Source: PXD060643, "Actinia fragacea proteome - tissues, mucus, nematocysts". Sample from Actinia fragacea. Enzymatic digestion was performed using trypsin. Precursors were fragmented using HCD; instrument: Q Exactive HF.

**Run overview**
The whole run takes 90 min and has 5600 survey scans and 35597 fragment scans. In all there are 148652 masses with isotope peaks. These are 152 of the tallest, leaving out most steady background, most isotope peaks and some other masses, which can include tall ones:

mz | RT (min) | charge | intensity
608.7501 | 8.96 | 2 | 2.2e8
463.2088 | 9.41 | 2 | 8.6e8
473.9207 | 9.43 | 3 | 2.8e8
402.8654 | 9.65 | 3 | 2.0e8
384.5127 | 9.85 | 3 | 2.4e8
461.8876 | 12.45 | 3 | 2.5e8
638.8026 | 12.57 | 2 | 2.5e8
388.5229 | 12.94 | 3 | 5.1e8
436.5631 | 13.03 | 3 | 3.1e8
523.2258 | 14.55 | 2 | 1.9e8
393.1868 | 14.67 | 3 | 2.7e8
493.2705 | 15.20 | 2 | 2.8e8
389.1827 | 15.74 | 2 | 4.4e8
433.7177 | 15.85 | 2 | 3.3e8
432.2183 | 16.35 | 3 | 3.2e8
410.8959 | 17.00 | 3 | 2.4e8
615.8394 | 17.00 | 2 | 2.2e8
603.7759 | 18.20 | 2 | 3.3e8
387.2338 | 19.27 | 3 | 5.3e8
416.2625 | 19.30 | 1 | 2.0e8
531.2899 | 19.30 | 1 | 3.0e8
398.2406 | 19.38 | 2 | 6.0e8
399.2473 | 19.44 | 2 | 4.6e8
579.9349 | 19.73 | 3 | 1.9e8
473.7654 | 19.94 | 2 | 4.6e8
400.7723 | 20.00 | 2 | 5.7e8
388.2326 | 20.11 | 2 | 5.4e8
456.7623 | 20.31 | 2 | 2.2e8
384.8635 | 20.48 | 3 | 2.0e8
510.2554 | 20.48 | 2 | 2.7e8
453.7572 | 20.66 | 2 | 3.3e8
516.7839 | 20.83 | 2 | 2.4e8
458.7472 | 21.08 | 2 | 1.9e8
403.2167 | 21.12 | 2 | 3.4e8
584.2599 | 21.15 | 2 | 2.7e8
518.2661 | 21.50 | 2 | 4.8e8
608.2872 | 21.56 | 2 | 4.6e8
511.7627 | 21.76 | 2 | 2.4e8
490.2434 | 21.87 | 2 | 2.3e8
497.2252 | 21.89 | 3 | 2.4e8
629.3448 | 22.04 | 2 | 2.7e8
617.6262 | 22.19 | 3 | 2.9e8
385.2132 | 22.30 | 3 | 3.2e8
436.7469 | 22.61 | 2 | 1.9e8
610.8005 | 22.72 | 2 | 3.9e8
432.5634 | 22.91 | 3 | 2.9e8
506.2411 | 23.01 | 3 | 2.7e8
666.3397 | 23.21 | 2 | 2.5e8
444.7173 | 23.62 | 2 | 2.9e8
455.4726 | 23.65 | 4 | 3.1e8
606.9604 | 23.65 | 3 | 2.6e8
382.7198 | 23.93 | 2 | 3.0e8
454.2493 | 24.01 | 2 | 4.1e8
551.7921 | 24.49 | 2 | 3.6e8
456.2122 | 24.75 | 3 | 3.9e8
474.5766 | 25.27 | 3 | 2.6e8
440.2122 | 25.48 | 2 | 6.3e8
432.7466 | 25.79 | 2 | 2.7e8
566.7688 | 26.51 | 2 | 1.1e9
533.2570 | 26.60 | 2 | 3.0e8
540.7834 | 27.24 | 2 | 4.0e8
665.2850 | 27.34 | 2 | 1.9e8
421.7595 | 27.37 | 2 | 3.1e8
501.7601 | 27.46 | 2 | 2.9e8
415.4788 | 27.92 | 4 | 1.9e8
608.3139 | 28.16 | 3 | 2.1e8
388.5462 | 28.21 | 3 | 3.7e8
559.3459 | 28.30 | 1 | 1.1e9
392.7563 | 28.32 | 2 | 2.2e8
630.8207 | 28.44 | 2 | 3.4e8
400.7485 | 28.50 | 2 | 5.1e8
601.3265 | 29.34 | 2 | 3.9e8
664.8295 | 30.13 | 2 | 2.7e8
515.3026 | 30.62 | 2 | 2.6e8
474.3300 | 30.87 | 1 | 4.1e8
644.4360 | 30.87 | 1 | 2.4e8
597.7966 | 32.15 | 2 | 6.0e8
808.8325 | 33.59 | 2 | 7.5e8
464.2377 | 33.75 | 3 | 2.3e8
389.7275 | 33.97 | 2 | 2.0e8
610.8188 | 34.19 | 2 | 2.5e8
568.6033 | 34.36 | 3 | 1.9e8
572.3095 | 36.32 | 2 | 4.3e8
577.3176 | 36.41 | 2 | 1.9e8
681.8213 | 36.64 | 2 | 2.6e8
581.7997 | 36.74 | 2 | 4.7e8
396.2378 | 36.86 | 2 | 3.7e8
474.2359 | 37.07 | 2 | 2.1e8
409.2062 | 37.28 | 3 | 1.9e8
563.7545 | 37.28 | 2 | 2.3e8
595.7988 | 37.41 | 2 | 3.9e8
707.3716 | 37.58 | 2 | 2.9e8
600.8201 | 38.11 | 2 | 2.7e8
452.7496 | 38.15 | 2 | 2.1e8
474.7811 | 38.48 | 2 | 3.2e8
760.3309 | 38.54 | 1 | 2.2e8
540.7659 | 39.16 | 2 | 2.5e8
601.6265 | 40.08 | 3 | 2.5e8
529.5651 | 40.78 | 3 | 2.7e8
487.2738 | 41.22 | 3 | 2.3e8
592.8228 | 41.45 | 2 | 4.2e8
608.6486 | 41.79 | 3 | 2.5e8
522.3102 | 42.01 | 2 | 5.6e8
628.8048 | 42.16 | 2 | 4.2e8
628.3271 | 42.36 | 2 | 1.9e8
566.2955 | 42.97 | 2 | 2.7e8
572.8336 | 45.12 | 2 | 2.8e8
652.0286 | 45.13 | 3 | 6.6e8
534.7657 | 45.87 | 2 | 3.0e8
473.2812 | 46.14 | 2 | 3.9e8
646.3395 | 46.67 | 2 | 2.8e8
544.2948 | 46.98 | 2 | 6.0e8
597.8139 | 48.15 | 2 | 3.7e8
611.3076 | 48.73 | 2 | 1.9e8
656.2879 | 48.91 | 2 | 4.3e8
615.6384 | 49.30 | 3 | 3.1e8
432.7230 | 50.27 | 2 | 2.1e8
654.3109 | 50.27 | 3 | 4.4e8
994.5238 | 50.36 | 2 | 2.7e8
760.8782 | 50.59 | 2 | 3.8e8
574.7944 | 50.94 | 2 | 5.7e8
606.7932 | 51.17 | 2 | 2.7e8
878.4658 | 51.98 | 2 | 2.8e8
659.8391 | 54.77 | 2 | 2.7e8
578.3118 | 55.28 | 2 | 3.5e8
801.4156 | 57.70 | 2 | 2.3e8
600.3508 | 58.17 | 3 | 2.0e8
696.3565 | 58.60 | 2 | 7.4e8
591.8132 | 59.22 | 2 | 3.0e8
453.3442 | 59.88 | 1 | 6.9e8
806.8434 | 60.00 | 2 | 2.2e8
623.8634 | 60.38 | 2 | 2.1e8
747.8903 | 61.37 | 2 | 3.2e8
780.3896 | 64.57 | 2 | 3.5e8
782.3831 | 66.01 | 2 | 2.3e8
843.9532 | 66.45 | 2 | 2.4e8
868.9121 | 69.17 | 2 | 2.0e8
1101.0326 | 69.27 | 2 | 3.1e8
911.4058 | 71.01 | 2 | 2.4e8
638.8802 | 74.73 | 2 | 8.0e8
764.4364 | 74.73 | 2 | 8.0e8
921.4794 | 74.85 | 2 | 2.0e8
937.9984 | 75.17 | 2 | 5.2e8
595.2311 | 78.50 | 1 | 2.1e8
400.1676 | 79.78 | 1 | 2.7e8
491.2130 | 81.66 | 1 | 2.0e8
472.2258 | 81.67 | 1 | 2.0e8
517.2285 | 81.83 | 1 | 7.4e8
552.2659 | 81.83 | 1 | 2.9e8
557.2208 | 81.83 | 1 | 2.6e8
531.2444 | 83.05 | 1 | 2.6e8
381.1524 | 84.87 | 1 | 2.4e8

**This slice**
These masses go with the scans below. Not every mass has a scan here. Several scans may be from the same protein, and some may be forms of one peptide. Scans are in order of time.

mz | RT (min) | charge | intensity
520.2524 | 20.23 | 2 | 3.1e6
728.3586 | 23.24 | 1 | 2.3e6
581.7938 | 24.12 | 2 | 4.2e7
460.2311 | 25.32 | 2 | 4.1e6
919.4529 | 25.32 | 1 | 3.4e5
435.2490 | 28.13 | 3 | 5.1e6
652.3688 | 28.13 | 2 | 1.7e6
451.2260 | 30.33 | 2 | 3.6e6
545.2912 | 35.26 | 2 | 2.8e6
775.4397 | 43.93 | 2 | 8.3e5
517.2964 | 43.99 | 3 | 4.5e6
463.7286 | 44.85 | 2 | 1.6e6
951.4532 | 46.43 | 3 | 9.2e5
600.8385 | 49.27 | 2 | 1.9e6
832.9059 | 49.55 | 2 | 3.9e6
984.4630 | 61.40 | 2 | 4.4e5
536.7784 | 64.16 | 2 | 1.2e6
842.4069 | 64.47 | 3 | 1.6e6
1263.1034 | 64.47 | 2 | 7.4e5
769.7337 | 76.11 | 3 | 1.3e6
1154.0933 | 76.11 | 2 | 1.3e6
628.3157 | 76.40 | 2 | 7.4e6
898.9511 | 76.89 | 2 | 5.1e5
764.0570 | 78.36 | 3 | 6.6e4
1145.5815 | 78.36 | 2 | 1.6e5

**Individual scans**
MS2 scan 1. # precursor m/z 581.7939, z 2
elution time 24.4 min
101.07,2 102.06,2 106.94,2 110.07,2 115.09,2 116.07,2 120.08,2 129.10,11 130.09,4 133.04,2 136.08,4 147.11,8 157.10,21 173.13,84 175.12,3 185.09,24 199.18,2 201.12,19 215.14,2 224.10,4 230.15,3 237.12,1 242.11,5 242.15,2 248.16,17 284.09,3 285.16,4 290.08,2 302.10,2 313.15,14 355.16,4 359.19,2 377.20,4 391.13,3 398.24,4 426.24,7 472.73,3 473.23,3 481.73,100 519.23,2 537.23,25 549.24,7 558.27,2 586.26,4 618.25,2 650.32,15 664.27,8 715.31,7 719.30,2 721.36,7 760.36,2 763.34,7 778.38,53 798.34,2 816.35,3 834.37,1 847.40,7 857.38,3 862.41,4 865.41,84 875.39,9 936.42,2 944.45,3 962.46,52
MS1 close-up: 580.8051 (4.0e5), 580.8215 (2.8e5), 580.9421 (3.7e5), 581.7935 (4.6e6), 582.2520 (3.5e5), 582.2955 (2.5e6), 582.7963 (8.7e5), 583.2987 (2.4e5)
Candidate: not identified

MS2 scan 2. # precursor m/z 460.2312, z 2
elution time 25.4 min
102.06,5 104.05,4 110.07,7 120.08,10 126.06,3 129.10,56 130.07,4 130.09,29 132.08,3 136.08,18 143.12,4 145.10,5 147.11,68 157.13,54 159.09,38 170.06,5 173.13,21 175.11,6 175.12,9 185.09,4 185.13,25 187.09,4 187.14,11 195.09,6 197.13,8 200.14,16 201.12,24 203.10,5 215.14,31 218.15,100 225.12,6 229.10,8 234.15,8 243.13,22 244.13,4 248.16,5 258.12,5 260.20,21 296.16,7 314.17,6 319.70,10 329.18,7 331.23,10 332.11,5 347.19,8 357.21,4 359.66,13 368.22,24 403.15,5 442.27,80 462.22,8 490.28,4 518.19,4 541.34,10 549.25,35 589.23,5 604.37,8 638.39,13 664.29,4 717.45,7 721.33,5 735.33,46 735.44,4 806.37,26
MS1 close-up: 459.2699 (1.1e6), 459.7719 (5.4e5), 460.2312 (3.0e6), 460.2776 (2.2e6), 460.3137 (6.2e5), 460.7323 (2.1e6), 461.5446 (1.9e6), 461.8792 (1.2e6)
Candidate: LAWSDEAK [0.99]
Source protein: D-erythrulose reductase-like (LOC116308642, A0A6P8J5K9, Actinia tenebrosa)
Peak identities: {"y1": 147.11, "y2": 218.15, "y3": 347.19, "y4": 462.22, "y5": 549.25, "y6": 735.33, "y7": 806.37, "b2": 185.13, "y1-H2O": 129.10, "y1-NH3": 130.09, "y2-H2O": 200.14, "y2-NH3": 201.12, "y3-H2O": 329.18, "y6-NH3^2": 359.66, "a2": 157.13, "internal-AW": 258.12, "internal-SDE": 332.11, "internal-SDEA": 403.15, "internal-WSDE": 518.19, "imm E": 102.06, "imm W": 159.09}

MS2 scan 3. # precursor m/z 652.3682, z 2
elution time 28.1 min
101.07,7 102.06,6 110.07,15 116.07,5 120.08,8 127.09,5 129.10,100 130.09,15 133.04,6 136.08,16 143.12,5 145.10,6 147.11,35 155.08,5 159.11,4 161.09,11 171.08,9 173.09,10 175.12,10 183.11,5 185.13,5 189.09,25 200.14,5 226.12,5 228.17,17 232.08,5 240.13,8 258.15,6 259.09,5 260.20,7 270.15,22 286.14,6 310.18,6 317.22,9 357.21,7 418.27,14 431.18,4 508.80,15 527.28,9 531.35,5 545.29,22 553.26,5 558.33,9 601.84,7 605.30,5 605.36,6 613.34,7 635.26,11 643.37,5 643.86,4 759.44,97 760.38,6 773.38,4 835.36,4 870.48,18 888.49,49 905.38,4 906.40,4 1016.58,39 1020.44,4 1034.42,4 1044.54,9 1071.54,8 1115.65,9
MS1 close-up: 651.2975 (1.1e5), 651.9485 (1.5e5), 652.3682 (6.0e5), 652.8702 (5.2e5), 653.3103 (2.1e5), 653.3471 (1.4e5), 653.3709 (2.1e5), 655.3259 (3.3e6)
Candidate: TSVKEPMLTGIK [0.99]
Source protein: ATP synthase subunit alpha (LOC116299282, A0A6P8ICY6, Actinia tenebrosa)
Peak identities: {"y1": 147.11, "y2": 260.20, "y3": 317.22, "y4": 418.27, "y5": 531.35, "y7": 759.44, "y8": 888.49, "y9": 1016.58, "y9^2": 508.80, "y10": 1115.65, "y10^2": 558.33, "y11^2": 601.84, "b2": 189.09, "b5": 545.29, "b7": 773.38, "b10": 1044.54, "y1-H2O": 129.10, "y1-NH3": 130.09, "y8-H2O": 870.48, "b2-H2O": 171.08, "b3-H2O": 270.15, "b5-H2O": 527.28, "a2": 161.09, "prec-H2O^2": 643.37, "prec-NH3^2": 643.86, "internal-VK": 228.17, "internal-KE-H2O": 240.13, "internal-KE": 258.15, "internal-VKE": 357.21, "internal-PMLTGI": 613.34, "imm E": 102.06}

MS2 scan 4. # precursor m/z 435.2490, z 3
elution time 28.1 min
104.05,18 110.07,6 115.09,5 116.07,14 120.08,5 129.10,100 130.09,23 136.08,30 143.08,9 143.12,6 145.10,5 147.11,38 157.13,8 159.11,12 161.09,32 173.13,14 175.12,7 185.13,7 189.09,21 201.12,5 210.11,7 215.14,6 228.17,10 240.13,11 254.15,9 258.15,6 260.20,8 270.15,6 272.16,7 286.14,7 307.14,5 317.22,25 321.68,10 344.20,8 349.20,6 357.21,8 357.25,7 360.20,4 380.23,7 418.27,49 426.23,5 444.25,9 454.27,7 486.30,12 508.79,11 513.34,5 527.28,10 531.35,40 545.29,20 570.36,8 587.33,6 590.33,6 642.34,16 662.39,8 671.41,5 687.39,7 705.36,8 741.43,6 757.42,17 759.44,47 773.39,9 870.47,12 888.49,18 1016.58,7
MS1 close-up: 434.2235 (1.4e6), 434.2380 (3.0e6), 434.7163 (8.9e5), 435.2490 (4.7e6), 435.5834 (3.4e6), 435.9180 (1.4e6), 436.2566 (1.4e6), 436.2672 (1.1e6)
Same neutral mass as scan 3, in a different charge state and at about the same time. Shared peaks include scan 3's y2, y3, y4, y5, y7, y8, y9 and y9^2.
Candidate: TSVKEPMLTGIK [0.99]
Source protein: ATP synthase subunit alpha (LOC116299282, A0A6P8ICY6, Actinia tenebrosa)
Peak identities: {"y1": 147.11, "y2": 260.20, "y3": 317.22, "y3^2": 159.11, "y4": 418.27, "y5": 531.35, "y6": 662.39, "y7": 759.44, "y7^2": 380.23, "y8": 888.49, "y9": 1016.58, "y9^2": 508.79, "b2": 189.09, "b5": 545.29, "b6": 642.34, "b6^2": 321.68, "b7": 773.39, "y1-H2O": 129.10, "y1-NH3": 130.09, "y4-NH3^2": 201.12, "y5-H2O": 513.34, "y7-H2O": 741.43, "y8-H2O": 870.47, "b3-H2O": 270.15, "b5-H2O": 527.28, "a2": 161.09, "internal-LT": 215.14, "internal-VK": 228.17, "internal-KE-H2O": 240.13, "internal-LTG-H2O": 254.15, "internal-KE": 258.15, "internal-LTG": 272.16, "internal-VKE": 357.21, "internal-SVKE": 444.25, "internal-VKEP": 454.27, "imm M": 104.05}

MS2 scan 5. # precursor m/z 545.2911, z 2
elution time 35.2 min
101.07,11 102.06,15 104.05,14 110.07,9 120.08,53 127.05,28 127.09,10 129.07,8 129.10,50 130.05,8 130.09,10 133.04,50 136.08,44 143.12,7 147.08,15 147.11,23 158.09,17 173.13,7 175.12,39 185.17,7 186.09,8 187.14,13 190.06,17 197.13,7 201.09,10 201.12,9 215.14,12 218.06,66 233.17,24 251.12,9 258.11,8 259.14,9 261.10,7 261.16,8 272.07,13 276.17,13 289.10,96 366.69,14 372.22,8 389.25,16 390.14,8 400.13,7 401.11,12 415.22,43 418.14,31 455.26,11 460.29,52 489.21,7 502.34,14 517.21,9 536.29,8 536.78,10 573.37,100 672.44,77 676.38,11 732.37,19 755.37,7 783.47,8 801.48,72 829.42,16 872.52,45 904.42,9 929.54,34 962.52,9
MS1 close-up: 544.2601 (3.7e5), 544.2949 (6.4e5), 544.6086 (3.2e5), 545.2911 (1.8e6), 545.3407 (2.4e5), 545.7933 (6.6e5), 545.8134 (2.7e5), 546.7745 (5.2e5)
Candidate: C[Carbamidomethyl]GAEVIALTR [0.99]
Source protein: D-erythrulose reductase-like (LOC116308642, A0A6P8J5K9, Actinia tenebrosa)
Peak identities: {"y1": 175.12, "y2": 276.17, "y3": 389.25, "y4": 460.29, "y5": 573.37, "y6": 672.44, "y7": 801.48, "y8": 872.52, "y9": 929.54, "b2": 218.06, "b3": 289.10, "b4": 418.14, "b5": 517.21, "y1-NH3": 158.09, "y2-NH3": 259.14, "y3-NH3": 372.22, "y7-H2O": 783.47, "b4-H2O": 400.13, "a1": 133.04, "a2": 190.06, "a3": 261.10, "a4": 390.14, "a5": 489.21, "prec-H2O^2": 536.29, "prec-NH3^2": 536.78, "internal-GA-CO": 101.07, "internal-GA": 129.07, "internal-LT-CO": 187.14, "internal-LT-H2O": 197.13, "internal-AE": 201.09, "internal-LT": 215.14, "internal-GAE": 258.11, "imm E": 102.06}

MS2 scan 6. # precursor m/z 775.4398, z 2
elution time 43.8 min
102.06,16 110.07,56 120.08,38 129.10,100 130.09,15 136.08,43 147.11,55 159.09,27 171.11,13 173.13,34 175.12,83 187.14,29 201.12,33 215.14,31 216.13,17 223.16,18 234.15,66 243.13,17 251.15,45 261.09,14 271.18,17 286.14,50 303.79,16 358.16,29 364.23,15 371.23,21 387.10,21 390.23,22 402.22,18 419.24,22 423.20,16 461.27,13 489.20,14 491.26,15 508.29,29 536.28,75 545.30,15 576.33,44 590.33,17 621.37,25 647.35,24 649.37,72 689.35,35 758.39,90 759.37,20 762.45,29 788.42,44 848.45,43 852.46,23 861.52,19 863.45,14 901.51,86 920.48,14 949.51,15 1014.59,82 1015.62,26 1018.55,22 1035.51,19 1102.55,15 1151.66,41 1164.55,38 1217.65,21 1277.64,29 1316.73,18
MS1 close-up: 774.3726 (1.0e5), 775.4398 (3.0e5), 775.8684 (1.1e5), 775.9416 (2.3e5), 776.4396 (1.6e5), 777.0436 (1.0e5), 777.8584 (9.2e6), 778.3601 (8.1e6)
Candidate: LGDIHLLVNNAGVSK [0.99]
Source protein: D-erythrulose reductase-like (LOC116308642, A0A6P8J5K9, Actinia tenebrosa)
Peak identities: {"y1": 147.11, "y2": 234.15, "y4": 390.23, "y5": 461.27, "y8": 788.42, "y9": 901.51, "y10": 1014.59, "y11": 1151.66, "y11^2": 576.33, "b2": 171.11, "b3": 286.14, "b5": 536.28, "b6": 649.37, "b7": 762.45, "b8": 861.52, "b10^2": 545.30, "b12": 1217.65, "b13": 1316.73, "y1-H2O": 129.10, "y1-NH3": 130.09, "y2-H2O": 216.13, "a5": 508.29, "a6": 621.37, "internal-IH-CO": 223.16, "internal-IH": 251.15, "internal-IHL": 364.23, "internal-GDIH": 423.20, "imm H": 110.07}

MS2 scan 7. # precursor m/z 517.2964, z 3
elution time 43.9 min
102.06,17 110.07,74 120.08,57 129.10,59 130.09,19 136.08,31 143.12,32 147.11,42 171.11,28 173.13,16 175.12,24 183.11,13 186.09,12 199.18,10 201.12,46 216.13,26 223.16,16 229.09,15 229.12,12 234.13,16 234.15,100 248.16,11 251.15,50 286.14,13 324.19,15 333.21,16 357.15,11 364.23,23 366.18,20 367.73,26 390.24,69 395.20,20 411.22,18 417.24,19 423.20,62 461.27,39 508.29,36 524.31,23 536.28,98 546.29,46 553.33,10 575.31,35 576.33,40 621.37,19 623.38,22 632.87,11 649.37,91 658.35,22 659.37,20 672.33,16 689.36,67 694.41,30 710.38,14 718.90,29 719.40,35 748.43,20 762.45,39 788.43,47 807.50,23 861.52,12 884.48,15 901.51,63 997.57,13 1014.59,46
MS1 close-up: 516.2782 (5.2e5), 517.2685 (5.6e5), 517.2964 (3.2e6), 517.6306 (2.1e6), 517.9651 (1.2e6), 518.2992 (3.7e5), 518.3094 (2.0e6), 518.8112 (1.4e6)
The same neutral mass as scan 6, at another charge and at about the same time. Shared peaks include that scan's y1, y2, y4, y5, y8, y9, y10 and y11^2.
Candidate: LGDIHLLVNNAGVSK [0.99]
Source protein: D-erythrulose reductase-like (LOC116308642, A0A6P8J5K9, Actinia tenebrosa)
Peak identities: {"y1": 147.11, "y2": 234.15, "y3": 333.21, "y4": 390.24, "y5": 461.27, "y6": 575.31, "y7": 689.36, "y8": 788.43, "y9": 901.51, "y10": 1014.59, "y11^2": 576.33, "y12^2": 632.87, "y14^2": 718.90, "b2": 171.11, "b3": 286.14, "b5": 536.28, "b6": 649.37, "b7": 762.45, "b8": 861.52, "y1-H2O": 129.10, "y1-NH3": 130.09, "y2-H2O": 216.13, "y7-NH3": 672.33, "y9-NH3": 884.48, "y10-NH3": 997.57, "y14-NH3^2": 710.38, "a2": 143.12, "a5": 508.29, "a6": 621.37, "internal-NA": 186.09, "internal-DI-CO": 201.12, "internal-IH-CO": 223.16, "internal-NN": 229.09, "internal-DI": 229.12, "internal-IH": 251.15, "internal-NNAG": 357.15, "internal-IHL": 364.23, "internal-DIH": 366.18, "internal-GDIH": 423.20, "imm H": 110.07, "y14^2 iso1": 719.40}

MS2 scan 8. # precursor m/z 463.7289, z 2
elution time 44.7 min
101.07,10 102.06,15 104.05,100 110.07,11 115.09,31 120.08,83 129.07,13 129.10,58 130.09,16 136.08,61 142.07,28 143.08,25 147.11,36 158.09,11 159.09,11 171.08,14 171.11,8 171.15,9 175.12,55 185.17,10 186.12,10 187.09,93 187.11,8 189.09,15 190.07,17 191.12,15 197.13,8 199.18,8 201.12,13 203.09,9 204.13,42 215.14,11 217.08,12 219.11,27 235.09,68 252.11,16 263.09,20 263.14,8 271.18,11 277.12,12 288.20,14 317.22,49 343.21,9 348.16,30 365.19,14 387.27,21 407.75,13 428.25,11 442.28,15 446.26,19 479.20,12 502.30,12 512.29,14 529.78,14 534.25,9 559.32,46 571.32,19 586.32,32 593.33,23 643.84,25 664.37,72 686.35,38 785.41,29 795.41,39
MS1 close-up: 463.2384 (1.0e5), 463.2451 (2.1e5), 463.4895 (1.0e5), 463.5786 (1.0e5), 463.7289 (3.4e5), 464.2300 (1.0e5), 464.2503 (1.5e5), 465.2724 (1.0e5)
Candidate: MMAFELGK [0.99]
Source protein: D-erythrulose reductase-like (LOC116308642, A0A6P8J5K9, Actinia tenebrosa)
Peak identities: {"y1": 147.11, "y2": 204.13, "y3": 317.22, "y4": 446.26, "y5": 593.33, "y6": 664.37, "y7": 795.41, "b2": 263.09, "y1-H2O": 129.10, "y1-NH3": 130.09, "y2-H2O": 186.12, "y2-NH3": 187.11, "y4-H2O": 428.25, "a2": 235.09, "internal-AFE": 348.16, "internal-MAFE": 479.20, "imm E": 102.06, "imm M": 104.05, "imm F": 120.08}

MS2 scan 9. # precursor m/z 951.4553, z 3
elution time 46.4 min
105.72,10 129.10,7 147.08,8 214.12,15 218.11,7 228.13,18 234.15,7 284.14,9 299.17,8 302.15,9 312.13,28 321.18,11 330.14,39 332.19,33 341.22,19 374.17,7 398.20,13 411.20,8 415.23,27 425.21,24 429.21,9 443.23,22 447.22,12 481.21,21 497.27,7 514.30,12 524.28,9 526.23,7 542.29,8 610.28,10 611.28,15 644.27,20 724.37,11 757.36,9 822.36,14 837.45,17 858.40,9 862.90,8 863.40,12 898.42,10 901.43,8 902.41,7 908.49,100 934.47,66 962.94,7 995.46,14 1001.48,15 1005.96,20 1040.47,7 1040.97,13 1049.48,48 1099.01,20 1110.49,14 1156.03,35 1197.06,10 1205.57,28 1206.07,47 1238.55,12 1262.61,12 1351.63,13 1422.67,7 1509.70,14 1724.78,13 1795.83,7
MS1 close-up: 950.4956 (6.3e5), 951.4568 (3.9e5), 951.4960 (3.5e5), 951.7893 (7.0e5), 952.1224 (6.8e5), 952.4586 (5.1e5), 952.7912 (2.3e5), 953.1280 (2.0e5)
Candidate: GSGGAIVNVSSQASQSALQDHTLYC[Carbamidomethyl]SSK [0.99]
Source protein: D-erythrulose reductase-like (LOC116308642, A0A6P8J5K9, Actinia tenebrosa)
Peak identities: {"y2": 234.15, "y3": 321.18, "y4": 481.21, "y5": 644.27, "y6": 757.36, "y7": 858.40, "y8": 995.46, "y9": 1110.49, "y10": 1238.55, "y11": 1351.63, "y12": 1422.67, "y13": 1509.70, "y15": 1724.78, "y15^2": 862.90, "y16": 1795.83, "y16^2": 898.42, "y18^2": 1005.96, "y19^2": 1049.48, "y20^2": 1099.01, "y21^2": 1156.03, "y22^2": 1205.57, "b5": 330.14, "b6": 443.23, "b7": 542.29, "y1-H2O": 129.10, "y19-H2O^2": 1040.47, "y19-NH3^2": 1040.97, "y22-NH3^2": 1197.06, "b5-H2O": 312.13, "b6-H2O": 425.21, "b7-H2O": 524.28, "a5": 302.15, "a6": 415.23, "a7": 514.30, "internal-VN": 214.12, "internal-GGAI": 299.17, "internal-GAIV": 341.22, "internal-SSQA": 374.17, "y15^2 iso1": 863.40, "y22^2 iso1": 1206.07}

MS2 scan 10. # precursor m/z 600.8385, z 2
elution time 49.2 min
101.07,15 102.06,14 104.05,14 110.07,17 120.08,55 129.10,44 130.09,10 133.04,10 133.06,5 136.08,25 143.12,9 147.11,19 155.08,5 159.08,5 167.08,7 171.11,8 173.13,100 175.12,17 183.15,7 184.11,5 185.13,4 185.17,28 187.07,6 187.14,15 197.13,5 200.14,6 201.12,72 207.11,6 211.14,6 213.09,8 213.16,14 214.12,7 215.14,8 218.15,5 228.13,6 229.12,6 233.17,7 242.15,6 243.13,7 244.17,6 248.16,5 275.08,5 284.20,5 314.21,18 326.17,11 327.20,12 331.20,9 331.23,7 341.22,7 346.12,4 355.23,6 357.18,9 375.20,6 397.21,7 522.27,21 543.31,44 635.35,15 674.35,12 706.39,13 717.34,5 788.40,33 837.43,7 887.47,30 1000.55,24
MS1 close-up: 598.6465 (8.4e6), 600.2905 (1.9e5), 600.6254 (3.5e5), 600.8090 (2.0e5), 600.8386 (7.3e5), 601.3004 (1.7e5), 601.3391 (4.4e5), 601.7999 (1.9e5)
Candidate: TVIVNMPDIAK [0.99]
Source protein: Eukaryotic translation initiation factor 5 (LOC116294379, A0A6P8HRS7, Actinia tenebrosa)
Peak identities: {"y1": 147.11, "y2": 218.15, "y3": 331.23, "y5": 543.31, "y6": 674.35, "y7": 788.40, "y8": 887.47, "y9": 1000.55, "b2": 201.12, "b3": 314.21, "y1-H2O": 129.10, "y1-NH3": 130.09, "y2-H2O": 200.14, "a2": 173.13, "internal-IA": 185.13, "internal-VI-CO": 185.17, "internal-PD": 213.09, "internal-VI": 213.16, "internal-VN": 214.12, "internal-DI": 229.12, "internal-PDI": 326.17, "internal-IVN": 327.20, "internal-PDIA": 397.21, "imm M": 104.05}

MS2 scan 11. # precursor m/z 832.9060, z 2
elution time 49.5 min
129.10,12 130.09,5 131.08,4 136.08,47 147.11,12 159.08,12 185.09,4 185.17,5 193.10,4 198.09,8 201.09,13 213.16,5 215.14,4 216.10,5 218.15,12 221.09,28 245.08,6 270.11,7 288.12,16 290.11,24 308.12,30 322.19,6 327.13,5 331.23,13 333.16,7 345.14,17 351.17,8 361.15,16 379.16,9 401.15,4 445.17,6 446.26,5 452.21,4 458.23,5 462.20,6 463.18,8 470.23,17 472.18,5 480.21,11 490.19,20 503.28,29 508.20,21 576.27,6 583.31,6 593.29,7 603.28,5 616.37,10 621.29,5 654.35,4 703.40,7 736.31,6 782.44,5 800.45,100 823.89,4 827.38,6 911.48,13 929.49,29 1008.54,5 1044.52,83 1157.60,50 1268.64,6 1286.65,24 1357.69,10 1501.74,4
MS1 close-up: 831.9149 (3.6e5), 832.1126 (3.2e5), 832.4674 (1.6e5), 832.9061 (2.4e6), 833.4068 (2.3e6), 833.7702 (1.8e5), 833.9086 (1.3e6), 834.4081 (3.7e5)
Candidate: YGSAEIDEPSIGDIAK [0.99]
Source protein: Uncharacterized protein LOC116308546 (LOC116308546, A0A6P8JEN2, Actinia tenebrosa)
Peak identities: {"y1": 147.11, "y2": 218.15, "y3": 331.23, "y4": 446.26, "y5": 503.28, "y6": 616.37, "y7": 703.40, "y8": 800.45, "y9": 929.49, "y10": 1044.52, "y11": 1157.60, "y12": 1286.65, "y13": 1357.69, "y15": 1501.74, "b2": 221.09, "b3": 308.12, "b4": 379.16, "b5": 508.20, "b6": 621.29, "b7": 736.31, "y1-H2O": 129.10, "y1-NH3": 130.09, "y8-H2O": 782.44, "y9-H2O": 911.48, "y12-H2O": 1268.64, "b3-H2O": 290.11, "b4-H2O": 361.15, "b5-H2O": 490.19, "b6-H2O": 603.28, "a2": 193.10, "a4": 351.17, "a5": 480.21, "a6": 593.29, "prec-H2O^2": 823.89, "internal-SA-CO": 131.08, "internal-SA": 159.08, "internal-PS": 185.09, "internal-GSA-H2O": 198.09, "internal-AE": 201.09, "internal-GSA": 216.10, "internal-DE": 245.08, "internal-SAE-H2O": 270.11, "internal-SAE": 288.12, "internal-GSAE": 345.14, "internal-PSIGD": 470.23, "internal-PSIGDI": 583.31, "imm Y": 136.08}

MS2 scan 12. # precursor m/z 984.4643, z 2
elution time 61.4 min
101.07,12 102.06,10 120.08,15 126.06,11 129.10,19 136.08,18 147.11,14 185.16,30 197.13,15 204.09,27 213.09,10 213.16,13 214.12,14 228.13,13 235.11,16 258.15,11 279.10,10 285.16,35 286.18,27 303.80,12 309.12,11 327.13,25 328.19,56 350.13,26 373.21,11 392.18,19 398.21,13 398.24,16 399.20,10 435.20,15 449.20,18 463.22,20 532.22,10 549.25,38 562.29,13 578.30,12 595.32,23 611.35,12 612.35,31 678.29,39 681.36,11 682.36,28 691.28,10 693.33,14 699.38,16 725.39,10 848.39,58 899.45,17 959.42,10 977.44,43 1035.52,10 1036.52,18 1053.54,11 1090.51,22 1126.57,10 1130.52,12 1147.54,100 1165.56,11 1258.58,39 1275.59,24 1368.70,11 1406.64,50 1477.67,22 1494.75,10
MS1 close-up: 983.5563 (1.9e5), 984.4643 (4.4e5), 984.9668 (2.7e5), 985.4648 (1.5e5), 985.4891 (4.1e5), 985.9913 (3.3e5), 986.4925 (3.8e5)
Candidate: VLDYAMQGLEGIENC[Carbamidomethyl]QK [0.99]
Source protein: Beta-catenin-like protein 1 (LOC116289572, A0A6P8H7J4, Actinia tenebrosa)
Peak identities: {"y1": 147.11, "y3": 435.20, "y4": 549.25, "y5": 678.29, "y7": 848.39, "y8": 977.44, "y9": 1090.51, "y10": 1147.54, "y11": 1275.59, "y12": 1406.64, "y13": 1477.67, "b2": 213.16, "b3": 328.19, "b5": 562.29, "b6": 693.33, "y1-H2O": 129.10, "y2-NH3": 258.15, "y4-NH3": 532.22, "y8-H2O": 959.42, "y10-NH3": 1130.52, "y11-NH3": 1258.58, "a2": 185.16, "internal-YA": 235.11, "internal-DY": 279.10, "internal-DYA": 350.13, "internal-LDY": 392.18, "internal-LDYA": 463.22, "imm Q": 101.07, "imm E": 102.06, "imm Y": 136.08}

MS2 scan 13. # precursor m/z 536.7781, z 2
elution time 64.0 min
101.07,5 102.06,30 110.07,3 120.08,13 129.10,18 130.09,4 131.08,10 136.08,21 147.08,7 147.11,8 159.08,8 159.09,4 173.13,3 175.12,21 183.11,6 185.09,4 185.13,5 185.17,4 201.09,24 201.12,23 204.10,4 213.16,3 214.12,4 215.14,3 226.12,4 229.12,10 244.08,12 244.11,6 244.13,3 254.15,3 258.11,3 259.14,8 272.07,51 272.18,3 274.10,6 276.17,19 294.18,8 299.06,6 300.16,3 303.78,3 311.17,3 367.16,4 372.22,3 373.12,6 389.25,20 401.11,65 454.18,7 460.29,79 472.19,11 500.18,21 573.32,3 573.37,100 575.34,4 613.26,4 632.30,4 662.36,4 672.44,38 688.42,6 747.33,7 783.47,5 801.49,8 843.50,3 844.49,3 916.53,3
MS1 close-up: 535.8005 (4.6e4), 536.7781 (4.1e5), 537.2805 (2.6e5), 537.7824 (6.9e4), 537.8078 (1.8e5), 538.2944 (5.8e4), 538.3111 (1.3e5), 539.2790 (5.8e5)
Relative to scan 5, the neutral mass is about 17.03 Da lighter. Shared peaks include scan 5's y1, y2, y3, y4, y5, y6 and y7. Moved by the same mass: that scan's b3 to 272.07, b4 to 401.11, b5 to 500.18.
Candidate: C[Pyro-carbamidomethyl]GAEVIALTR [0.70]; something unlisted [0.30]
Source protein: D-erythrulose reductase-like (LOC116308642, A0A6P8J5K9, Actinia tenebrosa), if the peptide is right
Peak identities: {"y1": 175.12, "y2": 276.17, "y3": 389.25, "y4": 460.29, "y5": 573.37, "y6": 672.44, "y7": 801.49, "b3": 272.07, "b4": 401.11, "b5": 500.18, "b6": 613.26, "y2-NH3": 259.14, "y3-NH3": 372.22, "y7-H2O": 783.47, "a3": 244.08, "a4": 373.12, "a5": 472.19, "internal-IA": 185.13, "internal-VI-CO": 185.17, "internal-AE": 201.09, "internal-EV-CO": 201.12, "internal-VI": 213.16, "internal-LT": 215.14, "internal-EV": 229.12, "internal-GAE": 258.11, "internal-AEV": 300.16, "imm E": 102.06}

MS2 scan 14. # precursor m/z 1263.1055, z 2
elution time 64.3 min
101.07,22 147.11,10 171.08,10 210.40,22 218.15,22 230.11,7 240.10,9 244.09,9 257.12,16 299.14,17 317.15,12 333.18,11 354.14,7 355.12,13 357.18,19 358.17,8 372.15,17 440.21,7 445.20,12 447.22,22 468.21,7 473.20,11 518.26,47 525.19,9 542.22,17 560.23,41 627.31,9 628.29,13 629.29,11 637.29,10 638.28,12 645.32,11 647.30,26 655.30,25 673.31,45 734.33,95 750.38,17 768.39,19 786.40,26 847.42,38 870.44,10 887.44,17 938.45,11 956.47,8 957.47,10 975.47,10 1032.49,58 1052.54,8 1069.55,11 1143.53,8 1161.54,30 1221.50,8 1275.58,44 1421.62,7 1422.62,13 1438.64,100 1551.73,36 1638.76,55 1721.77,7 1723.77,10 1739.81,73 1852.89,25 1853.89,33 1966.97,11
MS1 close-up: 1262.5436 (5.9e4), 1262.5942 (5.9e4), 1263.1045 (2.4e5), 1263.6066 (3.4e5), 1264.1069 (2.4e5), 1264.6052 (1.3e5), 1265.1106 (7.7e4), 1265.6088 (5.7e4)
Candidate: STQQDLLTSIYNEGQISEANDAK [0.99]
Source protein: ATP synthase subunit alpha (LOC116299282, A0A6P8ICY6, Actinia tenebrosa)
Peak identities: {"y1": 147.11, "y2": 218.15, "y3": 333.18, "y4": 447.22, "y5": 518.26, "y6": 647.30, "y7": 734.33, "y8": 847.42, "y9": 975.47, "y10": 1032.49, "y11": 1161.54, "y12": 1275.58, "y13": 1438.64, "y14": 1551.73, "y15": 1638.76, "y16": 1739.81, "y17": 1852.89, "b3": 317.15, "b4": 445.20, "b5": 560.23, "b6": 673.31, "b7": 786.40, "b8": 887.44, "y6-H2O": 629.29, "y11-H2O": 1143.53, "y13-NH3": 1421.62, "b2-H2O": 171.08, "b3-H2O": 299.14, "b5-H2O": 542.22, "b6-H2O": 655.30, "b7-H2O": 768.39, "b9-H2O": 956.47, "b10-H2O": 1069.55, "a6": 645.32, "internal-TQ": 230.11, "internal-QD": 244.09, "internal-QQ": 257.12, "internal-QDL": 357.18, "internal-TQQ": 358.17, "internal-QQD": 372.15, "internal-TQQD": 473.20, "imm Q": 101.07, "y17 iso1": 1853.89}

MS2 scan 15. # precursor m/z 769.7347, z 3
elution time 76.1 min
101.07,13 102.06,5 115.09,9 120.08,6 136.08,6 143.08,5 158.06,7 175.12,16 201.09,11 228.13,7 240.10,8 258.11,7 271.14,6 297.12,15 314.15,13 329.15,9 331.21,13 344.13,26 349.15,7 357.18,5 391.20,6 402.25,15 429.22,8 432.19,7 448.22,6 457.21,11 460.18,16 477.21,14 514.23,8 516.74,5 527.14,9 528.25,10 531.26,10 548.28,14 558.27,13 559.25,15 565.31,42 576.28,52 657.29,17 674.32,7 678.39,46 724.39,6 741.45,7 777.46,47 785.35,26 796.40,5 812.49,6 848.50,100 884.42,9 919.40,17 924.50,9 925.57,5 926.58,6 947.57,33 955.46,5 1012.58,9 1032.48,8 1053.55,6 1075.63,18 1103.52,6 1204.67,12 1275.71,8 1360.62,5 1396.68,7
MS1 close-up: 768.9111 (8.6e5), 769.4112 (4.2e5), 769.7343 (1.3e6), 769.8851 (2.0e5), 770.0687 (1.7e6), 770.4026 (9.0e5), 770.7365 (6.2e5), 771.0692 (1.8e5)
Candidate: QGQYVPMDIAEQVAVIYAGVR [0.99]
Source protein: ATP synthase subunit alpha (LOC116299282, A0A6P8ICY6, Actinia tenebrosa)
Peak identities: {"y1": 175.12, "y3": 331.21, "y4": 402.25, "y5": 565.31, "y6": 678.39, "y7": 777.46, "y8": 848.50, "y9": 947.57, "y10": 1075.63, "y11": 1204.67, "y12": 1275.71, "b3": 314.15, "b4": 477.21, "b5": 576.28, "b8": 919.40, "b9": 1032.48, "b10": 1103.52, "b12": 1360.62, "y5-NH3": 548.28, "b3-NH3": 297.12, "b4-NH3": 460.18, "b5-H2O": 558.27, "b5-NH3": 559.25, "a1": 101.07, "internal-AE": 201.09, "internal-QV": 228.13, "internal-EQ-H2O": 240.10, "internal-EQ": 258.11, "internal-AEQ": 329.15, "internal-PMD": 344.13, "internal-GQY": 349.15, "internal-EQV": 357.18, "internal-QYV": 391.20, "internal-GQYV": 448.22, "internal-PMDI": 457.21, "internal-PMDIA": 528.25, "internal-PMDIAE": 657.29, "imm E": 102.06, "imm Y": 136.08}

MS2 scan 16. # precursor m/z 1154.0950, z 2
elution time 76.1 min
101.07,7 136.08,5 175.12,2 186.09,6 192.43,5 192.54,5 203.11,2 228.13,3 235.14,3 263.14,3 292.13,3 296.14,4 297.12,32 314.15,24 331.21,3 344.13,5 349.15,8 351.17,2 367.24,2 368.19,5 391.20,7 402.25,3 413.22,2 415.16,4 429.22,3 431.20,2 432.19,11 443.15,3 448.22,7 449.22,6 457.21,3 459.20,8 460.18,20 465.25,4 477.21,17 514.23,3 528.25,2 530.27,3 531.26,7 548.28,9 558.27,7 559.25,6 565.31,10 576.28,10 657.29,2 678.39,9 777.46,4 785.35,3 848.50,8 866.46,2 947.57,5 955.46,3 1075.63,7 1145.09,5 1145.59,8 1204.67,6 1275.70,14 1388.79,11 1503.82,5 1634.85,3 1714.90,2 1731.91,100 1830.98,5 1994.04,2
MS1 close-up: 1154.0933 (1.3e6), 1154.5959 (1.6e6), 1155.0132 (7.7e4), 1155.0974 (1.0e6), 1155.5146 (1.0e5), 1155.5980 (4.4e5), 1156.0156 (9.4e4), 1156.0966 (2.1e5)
The same neutral mass as scan 15, at another charge and at about the same time. The peaks in common include scan 15's y5, y6, y7, y8, y9, y10, y11 and y12.
Candidate: QGQYVPMDIAEQVAVIYAGVR [0.99]
Source protein: ATP synthase subunit alpha (LOC116299282, A0A6P8ICY6, Actinia tenebrosa)
Peak identities: {"y1": 175.12, "y3": 331.21, "y4": 402.25, "y5": 565.31, "y6": 678.39, "y7": 777.46, "y8": 848.50, "y9": 947.57, "y10": 1075.63, "y11": 1204.67, "y12": 1275.70, "y13": 1388.79, "y14": 1503.82, "y15": 1634.85, "y16": 1731.91, "y16^2": 866.46, "y17": 1830.98, "y18": 1994.04, "b2": 186.09, "b3": 314.15, "b4": 477.21, "b5": 576.28, "y5-NH3": 548.28, "y16-NH3": 1714.90, "b3-H2O": 296.14, "b3-NH3": 297.12, "b4-H2O": 459.20, "b4-NH3": 460.18, "b5-H2O": 558.27, "b5-NH3": 559.25, "a1": 101.07, "a4": 449.22, "prec-H2O^2": 1145.09, "prec-NH3^2": 1145.59, "internal-QV": 228.13, "internal-YV-CO": 235.14, "internal-YV": 263.14, "internal-QY": 292.13, "internal-PMD": 344.13, "internal-GQY": 349.15, "internal-QYV": 391.20, "internal-GQYV": 448.22, "internal-PMDI": 457.21, "internal-PMDIA": 528.25, "internal-PMDIAE": 657.29, "imm Y": 136.08}

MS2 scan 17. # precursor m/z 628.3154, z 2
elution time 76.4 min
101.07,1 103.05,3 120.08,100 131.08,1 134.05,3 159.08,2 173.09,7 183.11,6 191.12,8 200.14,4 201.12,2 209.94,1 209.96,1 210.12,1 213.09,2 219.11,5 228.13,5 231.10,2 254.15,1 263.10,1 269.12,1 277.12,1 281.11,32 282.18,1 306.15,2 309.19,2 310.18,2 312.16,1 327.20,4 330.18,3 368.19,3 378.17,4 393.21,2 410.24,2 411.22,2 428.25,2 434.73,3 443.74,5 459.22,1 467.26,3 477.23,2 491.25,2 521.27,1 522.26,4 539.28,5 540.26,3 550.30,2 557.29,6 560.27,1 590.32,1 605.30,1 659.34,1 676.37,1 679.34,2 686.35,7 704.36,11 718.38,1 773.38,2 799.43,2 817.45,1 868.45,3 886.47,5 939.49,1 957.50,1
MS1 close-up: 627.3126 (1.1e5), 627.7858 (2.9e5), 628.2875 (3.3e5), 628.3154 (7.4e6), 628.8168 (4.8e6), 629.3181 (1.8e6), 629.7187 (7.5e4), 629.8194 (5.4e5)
Candidate: no confident match

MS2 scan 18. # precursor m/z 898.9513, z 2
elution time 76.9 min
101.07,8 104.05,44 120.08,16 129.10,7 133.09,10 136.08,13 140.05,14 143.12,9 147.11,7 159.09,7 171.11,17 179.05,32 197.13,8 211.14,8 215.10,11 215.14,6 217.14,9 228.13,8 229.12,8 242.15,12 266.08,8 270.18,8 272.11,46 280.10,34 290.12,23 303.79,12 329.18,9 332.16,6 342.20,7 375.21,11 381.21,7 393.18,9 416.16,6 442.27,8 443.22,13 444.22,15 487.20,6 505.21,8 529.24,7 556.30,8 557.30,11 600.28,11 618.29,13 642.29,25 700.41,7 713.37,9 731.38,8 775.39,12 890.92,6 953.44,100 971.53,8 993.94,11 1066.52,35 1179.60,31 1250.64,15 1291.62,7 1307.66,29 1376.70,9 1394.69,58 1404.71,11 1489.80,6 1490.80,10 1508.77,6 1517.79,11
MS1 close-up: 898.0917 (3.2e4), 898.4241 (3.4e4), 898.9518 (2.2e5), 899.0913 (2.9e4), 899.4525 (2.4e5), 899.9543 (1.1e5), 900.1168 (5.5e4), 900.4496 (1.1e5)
Candidate: ASMISGALLPVDGGLLTC[Carbamidomethyl], carrying a sodium ion in place of a proton (+21.982 Da) at an undetermined site [0.90]
Source protein: D-erythrulose reductase-like (LOC116308642, A0A6P8J5K9, Actinia tenebrosa)
Peak identities: {"y1": 179.05, "y2": 280.10, "y3": 393.18, "y9": 953.44, "y10": 1066.52, "y11": 1179.60, "y12": 1250.64, "y13": 1307.66, "y14": 1394.69, "b3": 290.12, "b7": 618.29, "b8": 731.38, "b14": 1291.62, "b15": 1404.71, "b16": 1517.79, "y14-H2O": 1376.70, "b3-H2O": 272.11, "b6-H2O": 529.24, "b7-H2O": 600.28, "b8-H2O": 713.37, "a16": 1489.80, "internal-GL-CO": 143.12, "internal-GL": 171.11, "internal-PV": 197.13, "internal-LP": 211.14, "internal-LT": 215.14, "internal-GGL": 228.13, "internal-GAL": 242.15, "internal-ISGA": 329.18, "internal-SMI": 332.16, "imm M": 104.05, "a16 iso1": 1490.80}

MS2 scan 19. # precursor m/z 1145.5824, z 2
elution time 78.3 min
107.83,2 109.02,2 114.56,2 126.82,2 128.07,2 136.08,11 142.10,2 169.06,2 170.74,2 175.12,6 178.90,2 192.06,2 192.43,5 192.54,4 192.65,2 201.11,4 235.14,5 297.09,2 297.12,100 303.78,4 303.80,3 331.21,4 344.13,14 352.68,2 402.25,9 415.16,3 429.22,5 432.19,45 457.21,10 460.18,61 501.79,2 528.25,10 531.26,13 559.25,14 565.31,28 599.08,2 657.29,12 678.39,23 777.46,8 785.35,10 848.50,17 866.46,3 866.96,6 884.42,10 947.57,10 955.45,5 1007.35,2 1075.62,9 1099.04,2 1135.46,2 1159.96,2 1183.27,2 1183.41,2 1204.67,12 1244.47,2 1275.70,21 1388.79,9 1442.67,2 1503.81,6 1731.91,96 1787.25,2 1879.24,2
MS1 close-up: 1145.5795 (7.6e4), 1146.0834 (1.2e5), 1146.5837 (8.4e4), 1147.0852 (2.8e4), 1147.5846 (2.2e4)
Compared with scan 16, the neutral mass is about 17.03 Da lighter. Recurring here: scan 16's y9, y10, y11, y12, y13, y14, y16 and y16^2. Moved by the same mass: that scan's b2 to 169.06, b3 to 297.12, b4 to 460.18, b5 to 559.25.
Candidate: [Gln->pyro-Glu]-QGQYVPMDIAEQVAVIYAGVR [0.99]
Source protein: ATP synthase subunit alpha (LOC116299282, A0A6P8ICY6, Actinia tenebrosa)
Peak identities: {"y1": 175.12, "y3": 331.21, "y4": 402.25, "y5": 565.31, "y6": 678.39, "y7": 777.46, "y8": 848.50, "y9": 947.57, "y10": 1075.62, "y11": 1204.67, "y12": 1275.70, "y13": 1388.79, "y14": 1503.81, "y16": 1731.91, "y16^2": 866.46, "b2": 169.06, "b3": 297.12, "b4": 460.18, "b5": 559.25, "b13": 1442.67, "a4": 432.19, "a5": 531.26, "internal-PMD": 344.13, "internal-PMDI": 457.21, "internal-PMDIA": 528.25, "internal-PMDIAE": 657.29, "imm Y": 136.08}

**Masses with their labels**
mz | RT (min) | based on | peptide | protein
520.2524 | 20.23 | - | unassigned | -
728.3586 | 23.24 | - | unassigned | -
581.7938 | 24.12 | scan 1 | unassigned | -
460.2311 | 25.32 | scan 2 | LAWSDEAK | D-erythrulose reductase-like (A0A6P8J5K9)
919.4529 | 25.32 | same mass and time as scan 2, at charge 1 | LAWSDEAK | D-erythrulose reductase-like (A0A6P8J5K9)
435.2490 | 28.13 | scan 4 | TSVKEPMLTGIK | ATP synthase subunit alpha (A0A6P8ICY6)
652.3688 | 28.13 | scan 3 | TSVKEPMLTGIK | ATP synthase subunit alpha (A0A6P8ICY6)
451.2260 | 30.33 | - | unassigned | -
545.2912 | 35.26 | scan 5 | C[Carbamidomethyl]GAEVIALTR | D-erythrulose reductase-like (A0A6P8J5K9)
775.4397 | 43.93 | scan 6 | LGDIHLLVNNAGVSK | D-erythrulose reductase-like (A0A6P8J5K9)
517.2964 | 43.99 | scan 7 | LGDIHLLVNNAGVSK | D-erythrulose reductase-like (A0A6P8J5K9)
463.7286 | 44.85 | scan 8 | MMAFELGK | D-erythrulose reductase-like (A0A6P8J5K9)
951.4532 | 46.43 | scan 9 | GSGGAIVNVSSQASQSALQDHTLYC[Carbamidomethyl]SSK | D-erythrulose reductase-like (A0A6P8J5K9)
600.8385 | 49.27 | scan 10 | TVIVNMPDIAK | Eukaryotic translation initiation factor 5 (A0A6P8HRS7)
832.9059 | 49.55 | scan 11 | YGSAEIDEPSIGDIAK | Uncharacterized protein LOC116308546 (A0A6P8JEN2)
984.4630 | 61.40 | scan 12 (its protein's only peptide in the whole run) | VLDYAMQGLEGIENC[Carbamidomethyl]QK | Beta-catenin-like protein 1 (A0A6P8H7J4) (rests on one peptide)
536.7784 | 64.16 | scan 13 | C[Pyro-carbamidomethyl]GAEVIALTR (uncertain) | D-erythrulose reductase-like (A0A6P8J5K9), if the peptide is right
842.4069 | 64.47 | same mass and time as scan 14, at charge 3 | STQQDLLTSIYNEGQISEANDAK | ATP synthase subunit alpha (A0A6P8ICY6)
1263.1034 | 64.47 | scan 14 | STQQDLLTSIYNEGQISEANDAK | ATP synthase subunit alpha (A0A6P8ICY6)
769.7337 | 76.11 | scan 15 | QGQYVPMDIAEQVAVIYAGVR | ATP synthase subunit alpha (A0A6P8ICY6)
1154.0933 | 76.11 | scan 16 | QGQYVPMDIAEQVAVIYAGVR | ATP synthase subunit alpha (A0A6P8ICY6)
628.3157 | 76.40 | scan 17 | unassigned | -
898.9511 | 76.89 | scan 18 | ASMISGALLPVDGGLLTC[Carbamidomethyl], carrying a sodium ion in place of a proton (+21.982 Da) at an undetermined site | D-erythrulose reductase-like (A0A6P8J5K9)
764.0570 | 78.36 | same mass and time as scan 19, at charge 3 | [Gln->pyro-Glu]-QGQYVPMDIAEQVAVIYAGVR | ATP synthase subunit alpha (A0A6P8ICY6)
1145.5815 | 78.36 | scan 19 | [Gln->pyro-Glu]-QGQYVPMDIAEQVAVIYAGVR | ATP synthase subunit alpha (A0A6P8ICY6)

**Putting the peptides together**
- Scans 2, 5, 6, 7, 8, 9 and 18: 6 peptides of D-erythrulose reductase-like (LOC116308642, A0A6P8J5K9, Actinia tenebrosa). These scans cover residues 30-39, 74-88, 126-153, 162-169, 189-196 and 227-244 of its 244 residues. Scan 13 may belong here too.
- Scans 3, 4, 14, 15, 16 and 19: 3 peptides of ATP synthase subunit alpha (LOC116299282, A0A6P8ICY6, Actinia tenebrosa). These scans cover residues 185-196, 475-495 and 519-541 of its 554 residues.